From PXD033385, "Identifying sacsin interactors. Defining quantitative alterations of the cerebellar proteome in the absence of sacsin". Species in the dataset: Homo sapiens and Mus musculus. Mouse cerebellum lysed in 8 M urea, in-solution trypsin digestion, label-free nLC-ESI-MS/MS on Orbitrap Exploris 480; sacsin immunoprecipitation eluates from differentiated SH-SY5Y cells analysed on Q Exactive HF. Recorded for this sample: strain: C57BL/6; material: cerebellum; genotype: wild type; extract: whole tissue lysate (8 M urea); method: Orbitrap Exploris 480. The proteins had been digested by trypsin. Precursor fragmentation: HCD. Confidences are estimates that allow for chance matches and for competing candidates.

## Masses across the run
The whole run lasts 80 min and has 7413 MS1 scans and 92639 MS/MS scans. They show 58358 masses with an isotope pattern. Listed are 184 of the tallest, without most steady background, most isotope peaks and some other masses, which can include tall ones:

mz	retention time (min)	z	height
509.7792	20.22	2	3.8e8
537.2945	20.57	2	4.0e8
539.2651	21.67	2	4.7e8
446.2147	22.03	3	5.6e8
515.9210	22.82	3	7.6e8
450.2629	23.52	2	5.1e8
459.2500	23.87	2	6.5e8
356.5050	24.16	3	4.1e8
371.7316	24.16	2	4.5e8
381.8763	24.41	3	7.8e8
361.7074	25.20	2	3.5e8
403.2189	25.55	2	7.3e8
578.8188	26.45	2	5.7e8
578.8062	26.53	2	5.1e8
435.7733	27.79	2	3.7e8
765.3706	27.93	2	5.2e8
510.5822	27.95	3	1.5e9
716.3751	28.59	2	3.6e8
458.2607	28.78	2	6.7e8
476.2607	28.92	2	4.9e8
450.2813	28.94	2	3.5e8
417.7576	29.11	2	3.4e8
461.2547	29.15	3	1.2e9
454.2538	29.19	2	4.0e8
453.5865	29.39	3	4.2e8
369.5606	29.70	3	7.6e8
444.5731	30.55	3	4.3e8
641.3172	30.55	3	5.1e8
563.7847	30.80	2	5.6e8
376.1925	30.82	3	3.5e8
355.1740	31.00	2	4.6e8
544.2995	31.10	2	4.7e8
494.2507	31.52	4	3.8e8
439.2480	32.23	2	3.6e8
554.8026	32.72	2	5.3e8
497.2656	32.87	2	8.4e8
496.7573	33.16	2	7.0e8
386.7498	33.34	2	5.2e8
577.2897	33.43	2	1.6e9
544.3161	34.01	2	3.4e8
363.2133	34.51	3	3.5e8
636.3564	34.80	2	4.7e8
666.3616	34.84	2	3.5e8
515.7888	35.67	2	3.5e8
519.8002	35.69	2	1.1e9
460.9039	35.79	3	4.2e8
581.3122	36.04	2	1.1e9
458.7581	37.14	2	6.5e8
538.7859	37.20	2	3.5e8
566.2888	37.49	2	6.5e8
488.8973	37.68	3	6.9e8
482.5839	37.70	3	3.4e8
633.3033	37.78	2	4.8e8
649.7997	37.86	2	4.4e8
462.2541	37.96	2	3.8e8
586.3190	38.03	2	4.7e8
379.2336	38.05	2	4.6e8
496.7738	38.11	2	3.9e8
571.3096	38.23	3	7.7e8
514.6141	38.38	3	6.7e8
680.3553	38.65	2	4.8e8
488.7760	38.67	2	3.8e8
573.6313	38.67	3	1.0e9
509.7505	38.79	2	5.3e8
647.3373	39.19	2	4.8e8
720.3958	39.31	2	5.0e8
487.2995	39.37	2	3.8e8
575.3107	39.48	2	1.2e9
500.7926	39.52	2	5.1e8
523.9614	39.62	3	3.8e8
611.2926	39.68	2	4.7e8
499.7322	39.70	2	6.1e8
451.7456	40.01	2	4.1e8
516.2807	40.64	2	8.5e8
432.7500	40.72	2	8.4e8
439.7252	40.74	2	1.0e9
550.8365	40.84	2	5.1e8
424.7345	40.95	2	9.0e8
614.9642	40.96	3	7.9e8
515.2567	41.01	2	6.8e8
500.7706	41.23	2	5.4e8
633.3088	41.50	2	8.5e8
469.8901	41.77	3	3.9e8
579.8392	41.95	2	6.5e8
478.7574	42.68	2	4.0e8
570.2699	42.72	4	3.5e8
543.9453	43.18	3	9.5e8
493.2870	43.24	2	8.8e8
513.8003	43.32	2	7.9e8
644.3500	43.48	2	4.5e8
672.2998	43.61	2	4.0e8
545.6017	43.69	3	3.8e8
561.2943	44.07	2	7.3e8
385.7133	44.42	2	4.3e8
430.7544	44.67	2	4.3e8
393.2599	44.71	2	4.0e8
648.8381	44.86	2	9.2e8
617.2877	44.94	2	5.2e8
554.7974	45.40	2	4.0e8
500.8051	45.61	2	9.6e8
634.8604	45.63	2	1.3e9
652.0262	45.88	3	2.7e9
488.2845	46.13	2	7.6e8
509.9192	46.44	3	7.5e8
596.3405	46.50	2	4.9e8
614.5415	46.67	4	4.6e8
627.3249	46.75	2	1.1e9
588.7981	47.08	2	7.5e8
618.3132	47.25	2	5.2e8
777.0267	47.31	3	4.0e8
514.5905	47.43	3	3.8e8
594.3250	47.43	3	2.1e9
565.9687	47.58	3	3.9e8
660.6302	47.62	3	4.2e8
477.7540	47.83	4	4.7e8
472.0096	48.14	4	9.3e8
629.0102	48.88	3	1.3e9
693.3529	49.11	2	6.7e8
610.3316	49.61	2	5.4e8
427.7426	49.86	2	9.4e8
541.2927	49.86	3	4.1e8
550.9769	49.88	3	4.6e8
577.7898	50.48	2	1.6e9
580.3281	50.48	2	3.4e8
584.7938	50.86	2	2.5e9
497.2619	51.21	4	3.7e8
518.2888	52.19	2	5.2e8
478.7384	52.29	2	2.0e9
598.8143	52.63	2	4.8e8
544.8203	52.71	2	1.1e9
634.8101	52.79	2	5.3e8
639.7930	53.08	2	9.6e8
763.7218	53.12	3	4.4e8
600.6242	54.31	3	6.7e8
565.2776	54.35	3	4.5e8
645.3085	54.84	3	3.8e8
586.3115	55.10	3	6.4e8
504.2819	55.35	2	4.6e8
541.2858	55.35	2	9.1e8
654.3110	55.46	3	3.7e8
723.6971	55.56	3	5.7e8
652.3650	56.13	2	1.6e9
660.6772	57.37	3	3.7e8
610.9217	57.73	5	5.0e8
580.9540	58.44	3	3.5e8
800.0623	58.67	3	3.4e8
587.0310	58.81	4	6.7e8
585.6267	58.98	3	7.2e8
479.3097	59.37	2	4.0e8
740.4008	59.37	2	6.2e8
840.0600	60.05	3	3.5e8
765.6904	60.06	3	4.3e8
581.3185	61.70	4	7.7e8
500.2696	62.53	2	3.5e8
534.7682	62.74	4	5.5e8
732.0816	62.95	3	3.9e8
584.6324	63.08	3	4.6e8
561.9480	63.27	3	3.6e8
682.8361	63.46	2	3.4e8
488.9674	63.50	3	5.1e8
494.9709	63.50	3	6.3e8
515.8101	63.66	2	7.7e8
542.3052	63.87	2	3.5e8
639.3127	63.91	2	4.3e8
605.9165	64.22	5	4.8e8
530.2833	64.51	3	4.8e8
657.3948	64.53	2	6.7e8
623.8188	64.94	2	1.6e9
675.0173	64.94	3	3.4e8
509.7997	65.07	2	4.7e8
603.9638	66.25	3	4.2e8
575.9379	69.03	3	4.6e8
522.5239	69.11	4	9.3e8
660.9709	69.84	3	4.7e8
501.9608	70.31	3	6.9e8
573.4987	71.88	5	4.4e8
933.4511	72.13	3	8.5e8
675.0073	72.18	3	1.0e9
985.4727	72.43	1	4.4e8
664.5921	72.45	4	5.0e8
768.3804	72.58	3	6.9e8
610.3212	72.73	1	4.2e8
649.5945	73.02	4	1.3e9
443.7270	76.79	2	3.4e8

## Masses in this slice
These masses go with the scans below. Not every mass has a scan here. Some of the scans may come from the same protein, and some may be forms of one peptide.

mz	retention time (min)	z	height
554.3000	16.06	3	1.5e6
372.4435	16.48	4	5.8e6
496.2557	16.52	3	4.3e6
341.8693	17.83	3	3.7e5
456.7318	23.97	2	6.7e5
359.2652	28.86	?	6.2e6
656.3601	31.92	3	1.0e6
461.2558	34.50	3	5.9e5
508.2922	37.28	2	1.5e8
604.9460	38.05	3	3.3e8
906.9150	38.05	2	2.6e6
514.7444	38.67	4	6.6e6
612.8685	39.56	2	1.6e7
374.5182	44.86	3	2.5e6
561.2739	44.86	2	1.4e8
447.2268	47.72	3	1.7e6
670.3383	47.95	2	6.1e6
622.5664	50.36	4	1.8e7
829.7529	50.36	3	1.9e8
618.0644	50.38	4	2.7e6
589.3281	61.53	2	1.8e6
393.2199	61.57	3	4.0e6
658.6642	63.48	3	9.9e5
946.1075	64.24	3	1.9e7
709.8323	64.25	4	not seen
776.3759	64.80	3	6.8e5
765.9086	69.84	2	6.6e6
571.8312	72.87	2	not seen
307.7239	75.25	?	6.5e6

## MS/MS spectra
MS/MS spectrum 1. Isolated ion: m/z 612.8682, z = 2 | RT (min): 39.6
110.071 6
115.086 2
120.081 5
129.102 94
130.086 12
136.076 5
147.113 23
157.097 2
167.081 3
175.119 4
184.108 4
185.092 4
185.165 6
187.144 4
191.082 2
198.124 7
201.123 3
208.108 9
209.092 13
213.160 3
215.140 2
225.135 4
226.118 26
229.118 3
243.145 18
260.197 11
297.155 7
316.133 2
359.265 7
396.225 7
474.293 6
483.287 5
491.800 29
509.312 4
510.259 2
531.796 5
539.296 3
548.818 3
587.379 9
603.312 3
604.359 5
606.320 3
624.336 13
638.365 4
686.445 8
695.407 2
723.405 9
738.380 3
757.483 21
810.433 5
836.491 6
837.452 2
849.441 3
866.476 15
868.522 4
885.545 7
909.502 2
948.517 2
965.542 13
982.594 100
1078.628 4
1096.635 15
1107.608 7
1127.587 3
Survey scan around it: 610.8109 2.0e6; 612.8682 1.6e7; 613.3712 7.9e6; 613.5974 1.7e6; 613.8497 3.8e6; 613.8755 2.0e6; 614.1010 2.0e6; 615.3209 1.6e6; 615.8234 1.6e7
ID: KNPQAVLDVLK
Confidence in the match: secure, 99%
Fragment matches:
y1	147.11
y2	260.20
y3	359.27
y4	474.29
y5	587.38
y6	686.45
y7	757.48
y8	885.55
y9	982.59
y9 2+	491.80
y10	1096.64
y10 2+	548.82
b2	243.15
b5	539.30
b6	638.37
b8	866.48
b9	965.54
b10	1078.63
y1-H2O	129.10
y1-NH3	130.09
y8-NH3	868.52
y9-NH3 2+	483.29
b2-H2O	225.14
b2-NH3	226.12
b8-NH3	849.44
b9-NH3	948.52
prec-NH3 2+	604.36
int. VL-CO	185.17
int. LD-CO	201.12
int. VL	213.16
int. LD	229.12
int. PQA	297.16
int. PQAV	396.23
int. PQAVL	509.31
int. PQAVLD	624.34

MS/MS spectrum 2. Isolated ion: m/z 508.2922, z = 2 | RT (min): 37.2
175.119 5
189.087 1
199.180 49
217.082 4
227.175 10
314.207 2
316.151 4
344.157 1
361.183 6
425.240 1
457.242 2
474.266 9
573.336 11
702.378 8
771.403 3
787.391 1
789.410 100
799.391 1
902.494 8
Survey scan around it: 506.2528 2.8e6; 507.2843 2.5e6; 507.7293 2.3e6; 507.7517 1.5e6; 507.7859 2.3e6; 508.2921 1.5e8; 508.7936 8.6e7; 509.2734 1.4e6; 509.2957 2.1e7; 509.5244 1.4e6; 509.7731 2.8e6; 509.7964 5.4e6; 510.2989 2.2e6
ID: LISEVIGER
Confidence in the match: secure, 99%
Fragment matches:
y1	175.12
y3	361.18
y4	474.27
y5	573.34
y6	702.38
y7	789.41
y8	902.49
b2	227.18
b3	314.21
y3-NH3	344.16
y4-NH3	457.24
y7-H2O	771.40
b4-H2O	425.24
a2	199.18
int. SE-CO	189.09
int. SE	217.08
int. SEV	316.15

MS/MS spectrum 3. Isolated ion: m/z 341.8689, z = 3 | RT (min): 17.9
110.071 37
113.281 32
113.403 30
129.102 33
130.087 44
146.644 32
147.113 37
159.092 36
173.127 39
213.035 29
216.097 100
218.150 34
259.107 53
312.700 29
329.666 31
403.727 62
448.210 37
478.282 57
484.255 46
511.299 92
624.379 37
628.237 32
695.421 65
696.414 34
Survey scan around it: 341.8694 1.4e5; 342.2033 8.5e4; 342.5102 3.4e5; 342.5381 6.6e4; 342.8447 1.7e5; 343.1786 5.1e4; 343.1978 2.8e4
ID: ISQALGHVAK
Confidence in the match: secure, 99%
Fragment matches:
y1	147.11
y2	218.15
y5	511.30
y6	624.38
y7	695.42
b8 2+	403.73
y1-H2O	129.10
y1-NH3	130.09
a2	173.13
int. SQ	216.10
Imm-H	110.07

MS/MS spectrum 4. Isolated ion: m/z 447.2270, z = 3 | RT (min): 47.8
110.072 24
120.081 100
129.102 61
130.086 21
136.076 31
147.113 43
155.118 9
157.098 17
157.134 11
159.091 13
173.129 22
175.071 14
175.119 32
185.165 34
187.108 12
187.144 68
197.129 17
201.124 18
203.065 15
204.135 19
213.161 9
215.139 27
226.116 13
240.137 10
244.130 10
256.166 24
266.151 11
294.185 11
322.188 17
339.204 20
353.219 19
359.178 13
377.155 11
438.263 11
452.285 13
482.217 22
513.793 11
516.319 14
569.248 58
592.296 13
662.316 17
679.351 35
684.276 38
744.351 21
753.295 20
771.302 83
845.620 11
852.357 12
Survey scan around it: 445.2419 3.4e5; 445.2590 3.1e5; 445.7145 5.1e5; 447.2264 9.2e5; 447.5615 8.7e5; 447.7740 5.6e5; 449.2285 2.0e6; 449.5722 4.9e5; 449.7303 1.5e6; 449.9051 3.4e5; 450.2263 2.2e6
ID: VGVLTVSDSC[+57.0215]FR
Confidence in the match: secure, 99%
Fragment matches:
y1	175.12
y2	322.19
y3	482.22
y4	569.25
y5	684.28
y6	771.30
y10 2+	592.30
b2	157.10
b3	256.17
y6-H2O	753.30
y6-H2O 2+	377.16
y7-H2O	852.36
b5-H2O	452.29
a2	129.10
int. TV-CO	173.13
int. SD-CO	175.07
int. VL-CO	185.17
int. VS	187.11
int. LT-CO	187.14
int. LT-H2O	197.13
int. TV	201.12
int. SD	203.07
int. VL	213.16
int. LT	215.14
Imm-F	120.08

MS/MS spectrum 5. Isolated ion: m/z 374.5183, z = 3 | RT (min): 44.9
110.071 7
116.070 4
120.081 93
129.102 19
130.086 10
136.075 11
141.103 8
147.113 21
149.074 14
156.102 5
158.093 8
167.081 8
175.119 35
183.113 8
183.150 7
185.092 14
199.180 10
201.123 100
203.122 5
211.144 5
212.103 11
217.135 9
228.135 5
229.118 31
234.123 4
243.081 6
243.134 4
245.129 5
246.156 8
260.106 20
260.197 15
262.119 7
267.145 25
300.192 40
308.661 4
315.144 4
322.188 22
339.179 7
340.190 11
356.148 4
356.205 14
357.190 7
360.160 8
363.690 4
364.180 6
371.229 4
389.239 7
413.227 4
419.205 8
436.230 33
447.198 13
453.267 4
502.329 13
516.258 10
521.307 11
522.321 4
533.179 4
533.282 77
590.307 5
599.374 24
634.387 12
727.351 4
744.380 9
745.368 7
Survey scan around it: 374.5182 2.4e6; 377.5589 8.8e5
ID: DLMQTPNFR
Confidence in the match: secure, 99%
Fragment matches:
y1	175.12
y2	322.19
y3	436.23
y4	533.28
y4 2+	267.15
b2	229.12
b3	360.16
y1-NH3	158.09
y3-NH3	419.21
y4-NH3	516.26
y5-H2O 2+	308.66
y6-H2O	744.38
y6-NH3	745.37
a2	201.12
int. PN	212.10
int. NF-CO	234.12
int. MQ	260.11
int. NF	262.12
Imm-F	120.08

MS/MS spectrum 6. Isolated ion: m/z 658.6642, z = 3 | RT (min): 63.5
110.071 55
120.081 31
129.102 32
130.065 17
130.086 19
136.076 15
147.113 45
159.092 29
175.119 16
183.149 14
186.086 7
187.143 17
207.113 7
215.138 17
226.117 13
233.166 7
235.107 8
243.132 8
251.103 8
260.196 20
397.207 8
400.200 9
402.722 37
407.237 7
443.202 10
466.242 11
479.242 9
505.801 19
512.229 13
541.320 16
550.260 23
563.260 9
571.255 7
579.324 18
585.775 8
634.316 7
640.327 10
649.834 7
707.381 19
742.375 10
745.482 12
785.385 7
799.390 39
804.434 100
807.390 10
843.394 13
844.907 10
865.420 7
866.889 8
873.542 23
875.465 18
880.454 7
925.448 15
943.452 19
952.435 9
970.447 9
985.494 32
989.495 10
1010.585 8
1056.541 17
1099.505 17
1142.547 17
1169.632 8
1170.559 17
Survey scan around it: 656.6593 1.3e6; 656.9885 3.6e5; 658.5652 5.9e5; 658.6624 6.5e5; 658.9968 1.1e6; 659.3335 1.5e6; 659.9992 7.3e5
ID: PLRWMDWNAPQIQYR
Confidence in the match: secure, 99%
Fragment matches:
y1	175.12
y3	466.24
y4	579.32
y5	707.38
y6	804.43
y6 2+	402.72
y7	875.47
b6	799.39
b6 2+	400.20
b8	1099.51
b8 2+	550.26
b9	1170.56
b9 2+	585.78
b10 2+	634.32
a2	183.15
a9	1142.55
Imm-Y	136.08
Imm-W	159.09

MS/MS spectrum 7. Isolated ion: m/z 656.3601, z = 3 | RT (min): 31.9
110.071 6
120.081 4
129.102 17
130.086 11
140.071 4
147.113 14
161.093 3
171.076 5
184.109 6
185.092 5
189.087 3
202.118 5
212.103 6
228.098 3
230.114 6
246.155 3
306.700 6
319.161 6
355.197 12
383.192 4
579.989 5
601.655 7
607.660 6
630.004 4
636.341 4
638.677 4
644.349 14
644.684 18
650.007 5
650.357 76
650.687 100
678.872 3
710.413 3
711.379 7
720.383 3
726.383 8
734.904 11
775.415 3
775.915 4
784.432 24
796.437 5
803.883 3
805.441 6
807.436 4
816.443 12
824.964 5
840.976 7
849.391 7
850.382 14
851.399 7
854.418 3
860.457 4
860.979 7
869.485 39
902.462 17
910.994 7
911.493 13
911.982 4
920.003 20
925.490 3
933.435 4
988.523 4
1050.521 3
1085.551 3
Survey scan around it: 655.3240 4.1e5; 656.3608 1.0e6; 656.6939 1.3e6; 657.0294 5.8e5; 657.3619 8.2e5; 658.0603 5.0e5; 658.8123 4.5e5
ID: QTGIVLNRPVLRGEDGDK
Confidence in the match: secure, 99%
Fragment matches:
y1	147.11
y3	319.16
y9	988.52
y10	1085.55
y13 2+	734.90
y14 2+	784.43
y15 2+	840.98
y16 2+	869.49
y16 3+	579.99
y17 2+	920.00
b2	230.11
b15 2+	824.96
b17 2+	910.99
y1-H2O	129.10
y1-NH3	130.09
y13-NH3 2+	726.38
y14-H2O 2+	775.42
y14-NH3 2+	775.92
y16-NH3 2+	860.98
y17-NH3 2+	911.49
b2-H2O	212.10
b4-NH3	383.19
b15-NH3 2+	816.44
b17-NH3 2+	902.46
a2	202.12
prec-H2O 3+	650.36
prec-NH3 3+	650.69

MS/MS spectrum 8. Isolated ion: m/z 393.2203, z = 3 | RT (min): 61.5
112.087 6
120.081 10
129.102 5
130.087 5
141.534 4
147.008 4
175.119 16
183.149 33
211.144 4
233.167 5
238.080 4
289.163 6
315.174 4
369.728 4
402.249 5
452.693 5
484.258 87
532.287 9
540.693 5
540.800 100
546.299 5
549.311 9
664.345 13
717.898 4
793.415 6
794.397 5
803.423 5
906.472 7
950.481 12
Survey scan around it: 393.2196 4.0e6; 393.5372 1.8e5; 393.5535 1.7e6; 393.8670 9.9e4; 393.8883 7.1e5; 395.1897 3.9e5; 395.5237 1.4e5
ID: PIFRDFLNR
Confidence in the match: secure, 99%
Fragment matches:
y1	175.12
y2	289.16
y3	402.25
y4	549.31
y5	664.35
y7 2+	484.26
y8 2+	540.80
b2	211.14
b5 2+	315.17
y4-NH3	532.29
y6-NH3	803.42
y7-NH3	950.48
a2	183.15
Imm-R-NH3	112.09
Imm-F	120.08

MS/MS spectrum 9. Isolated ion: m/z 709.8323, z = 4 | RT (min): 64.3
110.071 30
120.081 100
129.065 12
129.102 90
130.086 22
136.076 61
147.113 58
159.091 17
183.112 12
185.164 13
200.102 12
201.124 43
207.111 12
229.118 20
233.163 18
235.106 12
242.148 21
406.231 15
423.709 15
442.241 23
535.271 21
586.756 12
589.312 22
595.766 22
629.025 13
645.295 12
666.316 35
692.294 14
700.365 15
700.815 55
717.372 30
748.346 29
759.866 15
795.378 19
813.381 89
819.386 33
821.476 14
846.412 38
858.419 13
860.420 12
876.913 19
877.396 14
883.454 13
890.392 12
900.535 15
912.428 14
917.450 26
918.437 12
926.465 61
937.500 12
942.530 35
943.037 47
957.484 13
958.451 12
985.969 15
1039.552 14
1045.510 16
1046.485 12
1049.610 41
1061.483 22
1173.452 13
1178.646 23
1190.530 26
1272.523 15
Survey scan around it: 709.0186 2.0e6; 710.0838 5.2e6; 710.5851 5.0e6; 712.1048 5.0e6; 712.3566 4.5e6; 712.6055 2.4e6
ID: RAVDFQEAQSYADDNSLLFMETSAK
Confidence in the match: secure, 99%
Fragment matches:
y1	147.11
y4	406.23
y5	535.27
y6	666.32
y7	813.38
y8	926.47
y9	1039.55
b4	442.24
b5	589.31
b6	717.37
b7	846.41
b7 2+	423.71
b8	917.45
b9	1045.51
y1-H2O	129.10
y1-NH3	130.09
y2-NH3	201.12
y7-H2O	795.38
b16-H2O 2+	890.39
int. AQ	200.10
Imm-F	120.08
Imm-Y	136.08

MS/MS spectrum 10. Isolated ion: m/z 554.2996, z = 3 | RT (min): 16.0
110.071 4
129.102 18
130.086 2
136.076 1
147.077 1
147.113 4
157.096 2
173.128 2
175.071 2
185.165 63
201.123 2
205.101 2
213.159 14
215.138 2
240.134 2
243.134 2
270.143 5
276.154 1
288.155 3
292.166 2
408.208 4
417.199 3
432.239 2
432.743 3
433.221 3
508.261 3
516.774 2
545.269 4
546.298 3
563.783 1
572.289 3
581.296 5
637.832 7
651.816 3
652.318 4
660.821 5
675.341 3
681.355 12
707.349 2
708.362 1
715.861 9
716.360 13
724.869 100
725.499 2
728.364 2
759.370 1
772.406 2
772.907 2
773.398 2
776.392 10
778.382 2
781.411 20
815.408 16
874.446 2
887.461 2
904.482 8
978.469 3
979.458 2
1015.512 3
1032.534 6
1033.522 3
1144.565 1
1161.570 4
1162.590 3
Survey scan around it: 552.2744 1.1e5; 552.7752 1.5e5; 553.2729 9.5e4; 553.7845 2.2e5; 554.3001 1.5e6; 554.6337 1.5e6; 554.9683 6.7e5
ID: VISSIEQKTERNEK
Confidence in the match: secure, 99%
Fragment matches:
y1	147.11
y2	276.15
y4	546.30
y5	675.34
y6	776.39
y7	904.48
y8	1032.53
y8 2+	516.77
y9 2+	581.30
y10 2+	637.83
y11 2+	681.36
y12 2+	724.87
y13 2+	781.41
b2	213.16
y1-H2O	129.10
y1-NH3	130.09
y7-NH3	887.46
y8-NH3	1015.51
y8-NH3 2+	508.26
y9-NH3	1144.57
y9-H2O 2+	572.29
y12-H2O 2+	715.86
y12-NH3 2+	716.36
y13-H2O 2+	772.41
a2	185.17
int. SS-CO	147.08
int. IS-CO	173.13
int. SS	175.07
int. IS	201.12
int. IE-CO	215.14
int. IE	243.13
int. ISS-H2O	270.14
int. ISS	288.16
int. SSIE	417.20
y13-H2O 2+ iso1	772.91

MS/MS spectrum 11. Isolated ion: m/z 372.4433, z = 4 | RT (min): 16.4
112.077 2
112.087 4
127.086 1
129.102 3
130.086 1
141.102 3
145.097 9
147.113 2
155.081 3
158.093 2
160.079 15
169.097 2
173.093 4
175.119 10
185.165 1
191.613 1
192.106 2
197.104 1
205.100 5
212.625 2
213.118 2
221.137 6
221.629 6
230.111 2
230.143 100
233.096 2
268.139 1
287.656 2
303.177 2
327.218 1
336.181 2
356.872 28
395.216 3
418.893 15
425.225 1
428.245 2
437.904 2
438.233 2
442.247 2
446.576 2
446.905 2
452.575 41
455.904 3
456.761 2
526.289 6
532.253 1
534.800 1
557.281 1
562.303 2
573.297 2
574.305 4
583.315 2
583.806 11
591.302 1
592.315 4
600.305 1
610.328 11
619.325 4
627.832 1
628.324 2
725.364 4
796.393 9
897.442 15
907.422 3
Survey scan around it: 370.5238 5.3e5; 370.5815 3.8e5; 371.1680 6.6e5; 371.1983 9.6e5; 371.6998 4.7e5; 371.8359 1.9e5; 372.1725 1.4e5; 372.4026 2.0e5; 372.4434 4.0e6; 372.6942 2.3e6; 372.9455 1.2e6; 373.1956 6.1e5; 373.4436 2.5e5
ID: MTADGRLPADQRR
Confidence in the match: secure, 99%
Fragment matches:
y1	175.12
y3 2+	230.14
y4	574.31
y4 2+	287.66
y4 3+	192.11
y7 2+	428.25
y9 2+	534.80
y9 3+	356.87
y10 2+	592.32
y10 3+	395.22
y11 2+	627.83
y11 3+	418.89
y12 3+	452.58
b2	233.10
y1-NH3	158.09
y3-NH3	442.25
y3-NH3 2+	221.63
y4-NH3	557.28
y6-NH3	725.36
y9-NH3 2+	526.29
y10-H2O 2+	583.32
y10-NH3 2+	583.81
y11-NH3 2+	619.33
a2	205.10
int. PA-CO	141.10
int. TA-CO	145.10
int. TA-H2O	155.08
int. PA	169.10
int. TA	173.09
Imm-R-NH3	112.09

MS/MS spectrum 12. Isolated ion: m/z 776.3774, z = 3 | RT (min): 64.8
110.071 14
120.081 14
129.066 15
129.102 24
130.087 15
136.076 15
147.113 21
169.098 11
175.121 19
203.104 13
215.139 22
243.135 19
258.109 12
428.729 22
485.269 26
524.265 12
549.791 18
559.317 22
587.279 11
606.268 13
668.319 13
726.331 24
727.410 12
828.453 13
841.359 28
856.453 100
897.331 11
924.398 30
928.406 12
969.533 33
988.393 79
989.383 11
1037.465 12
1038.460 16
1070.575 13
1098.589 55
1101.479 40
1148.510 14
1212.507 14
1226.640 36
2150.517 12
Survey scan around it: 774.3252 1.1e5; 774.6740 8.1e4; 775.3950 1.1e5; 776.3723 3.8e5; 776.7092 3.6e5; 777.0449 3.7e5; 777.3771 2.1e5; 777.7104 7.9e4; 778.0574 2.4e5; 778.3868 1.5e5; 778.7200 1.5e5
ID: TTTRVPAELEQIM[+15.9949]DSDTFEK
Confidence in the match: probable, 90%
Fragment matches:
y1	147.11
y4	524.27
y6	726.33
y7	841.36
y8	988.39
y9	1101.48
b2	203.10
b5	559.32
b7	727.41
b8	856.45
b8 2+	428.73
b9	969.53
b9 2+	485.27
b10	1098.59
b10 2+	549.79
b11	1226.64
y1-H2O	129.10
y1-NH3	130.09
y8-CH4SO	924.40
y10-NH3	1212.51
y10-H2O 2+	606.27
a8	828.45
int. PA	169.10
int. EL-CO	215.14
int. EL	243.14
int. EQ	258.11
Imm-F	120.08

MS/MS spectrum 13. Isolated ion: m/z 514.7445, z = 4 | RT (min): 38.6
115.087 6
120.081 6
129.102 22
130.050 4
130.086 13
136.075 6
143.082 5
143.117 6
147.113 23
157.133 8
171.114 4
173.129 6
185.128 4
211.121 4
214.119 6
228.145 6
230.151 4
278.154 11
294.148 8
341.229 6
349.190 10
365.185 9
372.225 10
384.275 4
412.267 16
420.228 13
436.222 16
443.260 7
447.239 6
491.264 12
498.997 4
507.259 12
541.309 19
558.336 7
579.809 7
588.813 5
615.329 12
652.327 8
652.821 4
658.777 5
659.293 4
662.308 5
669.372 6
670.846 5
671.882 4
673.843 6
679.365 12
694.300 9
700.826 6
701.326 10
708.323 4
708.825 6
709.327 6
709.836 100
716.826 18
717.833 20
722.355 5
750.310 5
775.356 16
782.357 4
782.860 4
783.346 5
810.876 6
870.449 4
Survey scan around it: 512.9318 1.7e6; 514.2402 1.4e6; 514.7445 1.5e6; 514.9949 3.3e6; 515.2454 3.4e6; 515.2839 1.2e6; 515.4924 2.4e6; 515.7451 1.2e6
ID: ARLAEQAERYDDMASAMK
Confidence in the match: favoured, 70%
Other possibilities: ARLAEQAERYDDMAAAM[+15.9949]K (outside chance, 15%)
Different peptides fit this precursor.
Fragment matches (first sequence):
y1	147.11
y2	278.15
y3	349.19
y4	436.22
y5	507.26
y11 2+	658.78
y12 2+	694.30
y17 3+	662.31
b2	228.15
b3	341.23
b4	412.27
b5	541.31
b6	669.37
b11 2+	652.33
b12 2+	709.84
b13 2+	775.36
b14 2+	810.88
y1-H2O	129.10
y1-NH3	130.09
b2-NH3	211.12
b12-H2O 2+	700.83
b12-NH3 2+	701.33
int. LA-CO	157.13
int. LA	185.13
Imm-Y	136.08

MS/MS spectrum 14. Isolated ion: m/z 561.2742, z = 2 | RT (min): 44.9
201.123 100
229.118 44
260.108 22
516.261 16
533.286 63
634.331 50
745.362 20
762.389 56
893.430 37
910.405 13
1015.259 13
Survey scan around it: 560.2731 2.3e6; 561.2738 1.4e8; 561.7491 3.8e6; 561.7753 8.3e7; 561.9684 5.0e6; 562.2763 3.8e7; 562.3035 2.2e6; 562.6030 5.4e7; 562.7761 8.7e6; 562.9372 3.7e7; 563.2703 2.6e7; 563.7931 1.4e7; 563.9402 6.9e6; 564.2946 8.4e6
ID: DLMQTPNFR
Confidence in the match: secure, 99%
Fragment matches:
y4	533.29
y5	634.33
y6	762.39
y7	893.43
b2	229.12
y4-NH3	516.26
y6-NH3	745.36
a2	201.12
int. MQ	260.11

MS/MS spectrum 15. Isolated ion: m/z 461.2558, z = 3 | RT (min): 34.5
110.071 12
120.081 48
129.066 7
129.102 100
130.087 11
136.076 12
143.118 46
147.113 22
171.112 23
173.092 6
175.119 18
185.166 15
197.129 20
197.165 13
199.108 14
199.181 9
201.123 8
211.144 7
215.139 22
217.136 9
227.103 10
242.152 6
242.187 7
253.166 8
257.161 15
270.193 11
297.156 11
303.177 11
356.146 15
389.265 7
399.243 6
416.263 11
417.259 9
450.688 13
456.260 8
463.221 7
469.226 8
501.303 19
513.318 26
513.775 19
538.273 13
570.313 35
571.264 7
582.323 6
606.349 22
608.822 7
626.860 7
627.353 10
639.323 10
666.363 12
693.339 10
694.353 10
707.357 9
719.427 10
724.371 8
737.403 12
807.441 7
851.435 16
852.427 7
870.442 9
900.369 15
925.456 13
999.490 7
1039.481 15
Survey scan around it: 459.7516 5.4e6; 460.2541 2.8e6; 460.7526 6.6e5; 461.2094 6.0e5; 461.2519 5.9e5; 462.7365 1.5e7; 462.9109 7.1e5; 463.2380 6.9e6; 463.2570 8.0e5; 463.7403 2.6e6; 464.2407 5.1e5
ID: ELLDRGANPLQR
Confidence in the match: secure, 99%
Fragment matches:
y1	175.12
y2	303.18
y3	416.26
y4	513.32
y4 2+	257.16
y8 2+	456.26
y9 2+	513.78
y10 2+	570.31
y11 2+	626.86
b5	627.35
b6-H2O	666.36
b7-H2O	737.40
b8-H2O	851.44
b8-NH3	852.43
a2	215.14

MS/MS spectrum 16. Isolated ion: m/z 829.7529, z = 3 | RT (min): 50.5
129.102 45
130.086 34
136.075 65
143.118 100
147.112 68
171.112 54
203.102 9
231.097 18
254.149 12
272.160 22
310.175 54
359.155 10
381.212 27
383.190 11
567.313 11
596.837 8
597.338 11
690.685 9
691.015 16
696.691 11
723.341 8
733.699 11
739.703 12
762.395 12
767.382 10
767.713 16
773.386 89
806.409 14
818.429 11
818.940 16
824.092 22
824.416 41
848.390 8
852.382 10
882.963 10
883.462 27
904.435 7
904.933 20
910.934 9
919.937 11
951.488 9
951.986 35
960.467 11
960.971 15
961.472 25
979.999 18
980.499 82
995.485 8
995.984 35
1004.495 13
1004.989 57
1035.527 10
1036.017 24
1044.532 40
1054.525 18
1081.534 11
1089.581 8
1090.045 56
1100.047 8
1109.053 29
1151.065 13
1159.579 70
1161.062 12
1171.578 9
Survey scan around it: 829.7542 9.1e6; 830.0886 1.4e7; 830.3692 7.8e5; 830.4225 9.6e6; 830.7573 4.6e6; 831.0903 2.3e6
ID: AVTEQGHELSNEERNLLSVAYK
Confidence in the match: secure, 99%
Fragment matches:
y1	147.11
y2	310.18
y3	381.21
y5	567.31
y10 2+	596.84
y14 2+	818.43
y15 2+	882.96
y16 2+	951.49
y17 2+	980.00
b2	171.11
b3	272.16
b7	723.34
b8	852.38
b16 2+	904.44
b17 2+	960.97
b18 2+	1004.50
y1-H2O	129.10
y1-NH3	130.09
b3-H2O	254.15
b4-H2O	383.19
b18-H2O 2+	995.49
b18-NH3 2+	995.98
a2	143.12
int. TE-CO	203.10
int. TE	231.10
int. TEQ	359.16
Imm-Y	136.08
y10 2+ iso1	597.34
b17 2+ iso1	961.47

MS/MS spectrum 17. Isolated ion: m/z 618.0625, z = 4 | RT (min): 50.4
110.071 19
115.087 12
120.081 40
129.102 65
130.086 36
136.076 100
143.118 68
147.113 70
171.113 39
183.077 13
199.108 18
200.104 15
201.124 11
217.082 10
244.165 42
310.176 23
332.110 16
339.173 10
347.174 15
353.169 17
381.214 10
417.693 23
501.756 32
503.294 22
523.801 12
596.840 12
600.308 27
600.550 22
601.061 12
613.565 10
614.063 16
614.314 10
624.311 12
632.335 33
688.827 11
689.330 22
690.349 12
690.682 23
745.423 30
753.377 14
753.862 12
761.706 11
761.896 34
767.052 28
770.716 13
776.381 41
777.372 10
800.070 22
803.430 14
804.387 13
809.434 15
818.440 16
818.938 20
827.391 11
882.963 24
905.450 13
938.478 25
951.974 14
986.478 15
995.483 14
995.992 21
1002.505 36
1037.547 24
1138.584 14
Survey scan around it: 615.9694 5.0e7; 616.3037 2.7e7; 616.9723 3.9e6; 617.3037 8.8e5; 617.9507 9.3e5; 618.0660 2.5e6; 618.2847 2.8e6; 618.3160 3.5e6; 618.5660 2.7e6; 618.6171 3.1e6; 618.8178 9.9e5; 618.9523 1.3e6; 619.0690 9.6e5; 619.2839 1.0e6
Compared with scan 16, the neutral mass is about 18.02 Da lighter. Recurring here: that scan's b2, y1, y2, y3, y10 2+, y14 2+ and y15 2+. Shifted by that mass, divided by the ion's charge: that scan's b17 2+ to 951.97, b18 2+ to 995.48.
ID: AVT[-18.0106]EQGHELSNEERNLLSVAYK
Confidence in the match: uncertain, 60%
Other possibilities: AVTE[-18.0106]QGHELSNEERNLLSVAYK (outside chance, 25%)
Same sequence; the site is what is uncertain.
Fragment matches (first sequence):
y1	147.11
y2	310.18
y3	381.21
y10 2+	596.84
y13 2+	761.90
y14 2+	818.44
y15 2+	882.96
y20 3+	767.05
y21 3+	800.07
y21 4+	600.31
b2	171.11
b7 2+	353.17
b8 2+	417.69
b17 2+	951.97
b18 2+	995.48
y1-H2O	129.10
y1-NH3	130.09
y9-NH3 2+	523.80
y13-NH3 2+	753.38
y14-H2O 2+	809.43
b18-H2O 2+	986.48
a2	143.12
prec-H2O 4+	613.57
int. LS	201.12
Imm-H	110.07
Imm-Y	136.08
y14 2+ iso1	818.94
b18 2+ iso1	995.99

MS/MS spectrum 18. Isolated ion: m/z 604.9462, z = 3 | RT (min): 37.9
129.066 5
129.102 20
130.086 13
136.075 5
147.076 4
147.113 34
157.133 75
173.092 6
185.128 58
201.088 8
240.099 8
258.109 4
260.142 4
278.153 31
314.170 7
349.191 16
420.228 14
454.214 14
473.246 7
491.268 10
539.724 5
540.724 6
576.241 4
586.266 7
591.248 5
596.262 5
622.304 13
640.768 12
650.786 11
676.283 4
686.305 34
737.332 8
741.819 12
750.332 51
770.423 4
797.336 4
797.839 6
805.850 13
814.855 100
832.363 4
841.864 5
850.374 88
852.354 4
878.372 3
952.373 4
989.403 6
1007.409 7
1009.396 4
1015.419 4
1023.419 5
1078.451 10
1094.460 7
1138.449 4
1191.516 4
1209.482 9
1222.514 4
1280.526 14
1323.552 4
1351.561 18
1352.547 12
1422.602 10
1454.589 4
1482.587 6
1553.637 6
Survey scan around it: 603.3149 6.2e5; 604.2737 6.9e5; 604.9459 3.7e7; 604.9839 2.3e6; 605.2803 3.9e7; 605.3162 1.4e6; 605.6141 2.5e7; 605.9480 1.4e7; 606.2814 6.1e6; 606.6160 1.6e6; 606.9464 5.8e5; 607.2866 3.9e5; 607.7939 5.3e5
ID: LAEQAERYDDMAAAMK
Confidence in the match: secure, 99%
Fragment matches:
y1	147.11
y2	278.15
y3	349.19
y4	420.23
y5	491.27
y6	622.30
y7	737.33
y8	852.35
y9	1015.42
y10 2+	586.27
y11 2+	650.79
y12 2+	686.31
y13 2+	750.33
y14 2+	814.86
y15 2+	850.37
b2	185.13
b3	314.17
b10	1191.52
b10 2+	596.26
y1-H2O	129.10
y1-NH3	130.09
y2-H2O	260.14
y13-NH3 2+	741.82
y14-H2O 2+	805.85
y15-NH3 2+	841.86
a2	157.13
int. AE-CO	173.09
int. AE	201.09
int. EQ-H2O	240.10
int. EQ	258.11
Imm-Y	136.08

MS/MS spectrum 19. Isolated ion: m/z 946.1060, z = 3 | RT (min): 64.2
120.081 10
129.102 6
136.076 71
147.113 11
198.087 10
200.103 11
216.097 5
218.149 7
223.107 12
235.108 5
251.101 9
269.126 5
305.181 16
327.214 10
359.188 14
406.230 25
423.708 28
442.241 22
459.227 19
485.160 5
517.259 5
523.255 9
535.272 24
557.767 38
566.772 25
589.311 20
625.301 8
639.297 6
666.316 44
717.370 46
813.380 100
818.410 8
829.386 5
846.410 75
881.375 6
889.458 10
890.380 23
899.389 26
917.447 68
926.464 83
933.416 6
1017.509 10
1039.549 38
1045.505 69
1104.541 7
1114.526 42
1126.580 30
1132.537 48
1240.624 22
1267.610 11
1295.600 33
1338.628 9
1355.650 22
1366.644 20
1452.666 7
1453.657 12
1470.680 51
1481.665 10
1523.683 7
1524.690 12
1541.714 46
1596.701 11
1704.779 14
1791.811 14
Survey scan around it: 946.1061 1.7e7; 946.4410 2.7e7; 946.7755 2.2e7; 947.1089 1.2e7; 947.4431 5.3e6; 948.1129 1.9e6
Same neutral mass as scan 9, at another charge and at about the same time. Recurring here: that scan's b9, y1, y4, y5, y6, y7, y8 and y9.
ID: RAVDFQEAQSYADDNSLLFMETSAK
Confidence in the match: secure, 99%
Fragment matches:
y1	147.11
y2	218.15
y3	305.18
y4	406.23
y5	535.27
y6	666.32
y7	813.38
y8	926.46
y9	1039.55
y10	1126.58
y11	1240.62
y12	1355.65
y13	1470.68
y14	1541.71
y15	1704.78
y16	1791.81
b3	327.21
b4	442.24
b5	589.31
b6	717.37
b6 2+	359.19
b7	846.41
b7 2+	423.71
b8	917.45
b8 2+	459.23
b9	1045.51
b9 2+	523.26
b10	1132.54
b10 2+	566.77
b11	1295.60
b12	1366.64
b13	1481.67
b14	1596.70
b16 2+	899.39
y1-H2O	129.10
y5-H2O	517.26
y12-NH3	1338.63
y13-H2O	1452.67
y13-NH3	1453.66
y14-NH3	1524.69
b7-NH3	829.39
b10-H2O	1114.53
b10-H2O 2+	557.77
b11-H2O 2+	639.30
b16-H2O 2+	890.38
a7	818.41
a8	889.46
a9	1017.51
a10	1104.54
a11	1267.61
int. QS-H2O	198.09
int. AQ	200.10
int. QS	216.10
int. SY-CO	223.11
int. YA	235.11
int. SY	251.10
Imm-F	120.08
Imm-Y	136.08

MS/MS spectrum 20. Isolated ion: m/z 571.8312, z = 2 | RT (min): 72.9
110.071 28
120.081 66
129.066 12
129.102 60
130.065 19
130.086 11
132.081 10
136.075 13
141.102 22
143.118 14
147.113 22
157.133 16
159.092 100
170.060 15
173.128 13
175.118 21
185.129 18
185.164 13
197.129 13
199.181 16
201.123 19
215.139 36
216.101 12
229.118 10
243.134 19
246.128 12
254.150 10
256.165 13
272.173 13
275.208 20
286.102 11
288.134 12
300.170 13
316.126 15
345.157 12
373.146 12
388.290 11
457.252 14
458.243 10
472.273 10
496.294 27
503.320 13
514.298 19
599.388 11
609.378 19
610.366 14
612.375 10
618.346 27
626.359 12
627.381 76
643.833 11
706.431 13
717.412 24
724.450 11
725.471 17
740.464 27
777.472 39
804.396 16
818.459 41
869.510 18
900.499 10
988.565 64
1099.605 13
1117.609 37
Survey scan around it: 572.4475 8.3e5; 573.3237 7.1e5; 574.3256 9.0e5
ID: unassigned

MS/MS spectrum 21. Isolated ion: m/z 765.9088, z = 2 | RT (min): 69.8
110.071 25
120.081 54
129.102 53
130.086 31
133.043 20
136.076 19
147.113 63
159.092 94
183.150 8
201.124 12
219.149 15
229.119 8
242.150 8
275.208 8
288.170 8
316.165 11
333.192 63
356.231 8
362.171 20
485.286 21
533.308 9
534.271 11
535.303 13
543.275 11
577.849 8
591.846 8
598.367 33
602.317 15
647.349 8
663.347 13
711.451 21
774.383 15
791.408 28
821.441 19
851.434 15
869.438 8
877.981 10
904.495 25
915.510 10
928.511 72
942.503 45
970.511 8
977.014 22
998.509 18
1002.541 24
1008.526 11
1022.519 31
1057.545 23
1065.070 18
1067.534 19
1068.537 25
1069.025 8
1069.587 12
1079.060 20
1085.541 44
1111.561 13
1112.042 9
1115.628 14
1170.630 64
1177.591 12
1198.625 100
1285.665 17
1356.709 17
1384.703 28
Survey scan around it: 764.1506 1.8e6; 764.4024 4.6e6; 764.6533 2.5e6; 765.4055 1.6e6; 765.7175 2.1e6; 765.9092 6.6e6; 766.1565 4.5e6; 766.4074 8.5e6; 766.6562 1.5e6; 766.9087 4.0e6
ID: VVRYEGFFSLWK
Confidence in the match: secure, 99%
Fragment matches:
y1	147.11
y2	333.19
y4	533.31
b5	647.35
b7	851.43
b8	998.51
b9	1085.54
b9 2+	543.28
b10	1198.63
b11	1384.70
y1-H2O	129.10
y1-NH3	130.09
y2-NH3	316.17
y5-NH3	663.35
b9-H2O	1067.53
b9-H2O 2+	534.27
a8	970.51
a9	1057.55
a10	1170.63
a11	1356.71
int. SL	201.12
Imm-F	120.08
Imm-Y	136.08
Imm-W	159.09

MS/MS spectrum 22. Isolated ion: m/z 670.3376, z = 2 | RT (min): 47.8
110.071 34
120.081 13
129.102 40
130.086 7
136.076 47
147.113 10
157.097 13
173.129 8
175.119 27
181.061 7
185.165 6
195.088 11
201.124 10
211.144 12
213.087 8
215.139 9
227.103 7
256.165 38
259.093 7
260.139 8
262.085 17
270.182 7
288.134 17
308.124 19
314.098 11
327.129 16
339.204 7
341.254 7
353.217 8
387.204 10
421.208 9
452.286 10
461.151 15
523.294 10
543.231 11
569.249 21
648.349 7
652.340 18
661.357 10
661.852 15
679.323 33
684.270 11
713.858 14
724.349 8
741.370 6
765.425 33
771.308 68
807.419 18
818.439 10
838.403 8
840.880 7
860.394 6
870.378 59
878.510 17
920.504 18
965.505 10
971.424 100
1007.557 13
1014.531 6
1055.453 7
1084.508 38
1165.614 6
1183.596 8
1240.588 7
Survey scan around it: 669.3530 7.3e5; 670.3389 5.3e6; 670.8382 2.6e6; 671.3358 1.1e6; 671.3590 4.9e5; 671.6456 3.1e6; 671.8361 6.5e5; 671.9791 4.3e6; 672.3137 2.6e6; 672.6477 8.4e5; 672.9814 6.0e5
Same neutral mass as scan 4, at another charge and at about the same time. The peaks in common include scan 4's b2, b3, y1, y4, y5 and y6.
ID: VGVLTVSDSC[+57.0215]FR
Confidence in the match: secure, 99%
Fragment matches:
y1	175.12
y4	569.25
y5	684.27
y6	771.31
y7	870.38
y8	971.42
y9	1084.51
y11	1240.59
b2	157.10
b3	256.17
b5-H2O	452.29
a2	129.10
int. TV-CO	173.13
int. TV	201.12
int. LT	215.14
int. GVL	270.18
Imm-F	120.08

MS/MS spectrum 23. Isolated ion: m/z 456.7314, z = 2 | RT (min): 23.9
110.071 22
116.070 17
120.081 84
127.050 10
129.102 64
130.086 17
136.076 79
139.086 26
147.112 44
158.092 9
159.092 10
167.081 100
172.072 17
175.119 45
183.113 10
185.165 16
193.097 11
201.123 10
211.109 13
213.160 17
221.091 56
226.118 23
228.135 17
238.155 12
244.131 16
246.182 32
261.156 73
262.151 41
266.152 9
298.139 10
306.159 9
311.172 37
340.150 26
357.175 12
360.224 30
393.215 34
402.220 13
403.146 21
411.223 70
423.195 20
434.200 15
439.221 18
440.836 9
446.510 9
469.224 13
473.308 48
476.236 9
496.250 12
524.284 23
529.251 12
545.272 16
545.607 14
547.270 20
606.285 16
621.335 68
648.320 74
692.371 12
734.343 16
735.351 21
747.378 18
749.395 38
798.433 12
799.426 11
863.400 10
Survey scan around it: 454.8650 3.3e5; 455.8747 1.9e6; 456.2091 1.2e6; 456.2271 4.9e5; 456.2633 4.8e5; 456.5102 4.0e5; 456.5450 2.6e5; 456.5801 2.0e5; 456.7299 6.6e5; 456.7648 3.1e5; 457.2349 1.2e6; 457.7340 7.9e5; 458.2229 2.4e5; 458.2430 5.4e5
ID: YGAPSYVR
Confidence in the match: secure, 99%
Fragment matches:
y1	175.12
y4	524.28
y5	621.34
y5 2+	311.17
y6	692.37
y7	749.40
b2	221.09
y1-NH3	158.09
a2	193.10
int. GAP	226.12
Imm-Y	136.08

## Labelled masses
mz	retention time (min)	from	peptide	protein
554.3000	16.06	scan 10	VISSIEQKTERNEK	Ywhab
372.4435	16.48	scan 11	MTADGRLPADQRR	Slc25a11
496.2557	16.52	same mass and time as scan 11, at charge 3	MTADGRLPADQRR	Slc25a11
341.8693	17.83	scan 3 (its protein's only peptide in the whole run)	ISQALGHVAK	Rnf25 (rests on one peptide)
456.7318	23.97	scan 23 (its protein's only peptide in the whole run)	YGAPSYVR	Yod1 (rests on one peptide)
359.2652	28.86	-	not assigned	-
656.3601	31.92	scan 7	QTGIVLNRPVLRGEDGDK	Sf3b2
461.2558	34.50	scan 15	ELLDRGANPLQR	Clpb
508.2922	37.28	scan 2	LISEVIGER	Gpd1
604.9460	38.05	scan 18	LAEQAERYDDMAAAMK	Ywhab (or a close relative)
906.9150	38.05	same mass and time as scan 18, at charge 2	LAEQAERYDDMAAAMK	Ywhab (or a close relative)
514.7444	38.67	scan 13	ARLAEQAERYDDMASAMK (uncertain)	Ywhah, if the peptide is right
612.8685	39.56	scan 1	KNPQAVLDVLK	Pak2 (or a close relative)
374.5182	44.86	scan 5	DLMQTPNFR	Gpd1
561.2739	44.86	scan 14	DLMQTPNFR	Gpd1
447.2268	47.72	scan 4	VGVLTVSDSC[+57.0215]FR	Gphn
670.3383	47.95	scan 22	VGVLTVSDSC[+57.0215]FR	Gphn
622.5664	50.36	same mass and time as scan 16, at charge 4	AVTEQGHELSNEERNLLSVAYK	Ywhab
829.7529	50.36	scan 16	AVTEQGHELSNEERNLLSVAYK	Ywhab
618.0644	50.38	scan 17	AVT[-18.0106]EQGHELSNEERNLLSVAYK (site uncertain)	Ywhab
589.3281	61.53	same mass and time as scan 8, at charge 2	PIFRDFLNR	Pak2
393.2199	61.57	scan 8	PIFRDFLNR	Pak2
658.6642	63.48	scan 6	PLRWMDWNAPQIQYR	L1cam
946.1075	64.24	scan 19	RAVDFQEAQSYADDNSLLFMETSAK	Rab5a
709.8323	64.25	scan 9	RAVDFQEAQSYADDNSLLFMETSAK	Rab5a
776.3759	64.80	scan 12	TTTRVPAELEQIM[+15.9949]DSDTFEK	Zmpste24
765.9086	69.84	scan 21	VVRYEGFFSLWK	Slc25a11
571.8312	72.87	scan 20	not assigned	-
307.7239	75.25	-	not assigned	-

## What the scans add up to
- Scans 1 and 8: 2 peptides of Serine/threonine-protein kinase PAK 2 (Pak2, Q8CIN4). These scans cover residues 118-128 and 471-479 of its 524 residues. 1 of the peptides could also come from a close relative.
- Scans 2, 5 and 14: 2 peptides of Glycerol-3-phosphate dehydrogenase [NAD(+)], cytoplasmic (Gpd1, P13707). These scans cover residues 131-139 and 179-187 of its 349 residues.
- Scans 10, 16, 17 and 18: 3 peptides of 14-3-3 protein beta/alpha (Ywhab, Q9CQV8). These scans cover residues 14-51 and 63-76 of its 246 residues. 1 of the peptides could also come from a close relative.
- Scans 11 and 21: 2 peptides of Mitochondrial 2-oxoglutarate/malate carrier protein (Slc25a11, Q9CR62). These scans cover residues 147-159 and 269-280 of its 314 residues.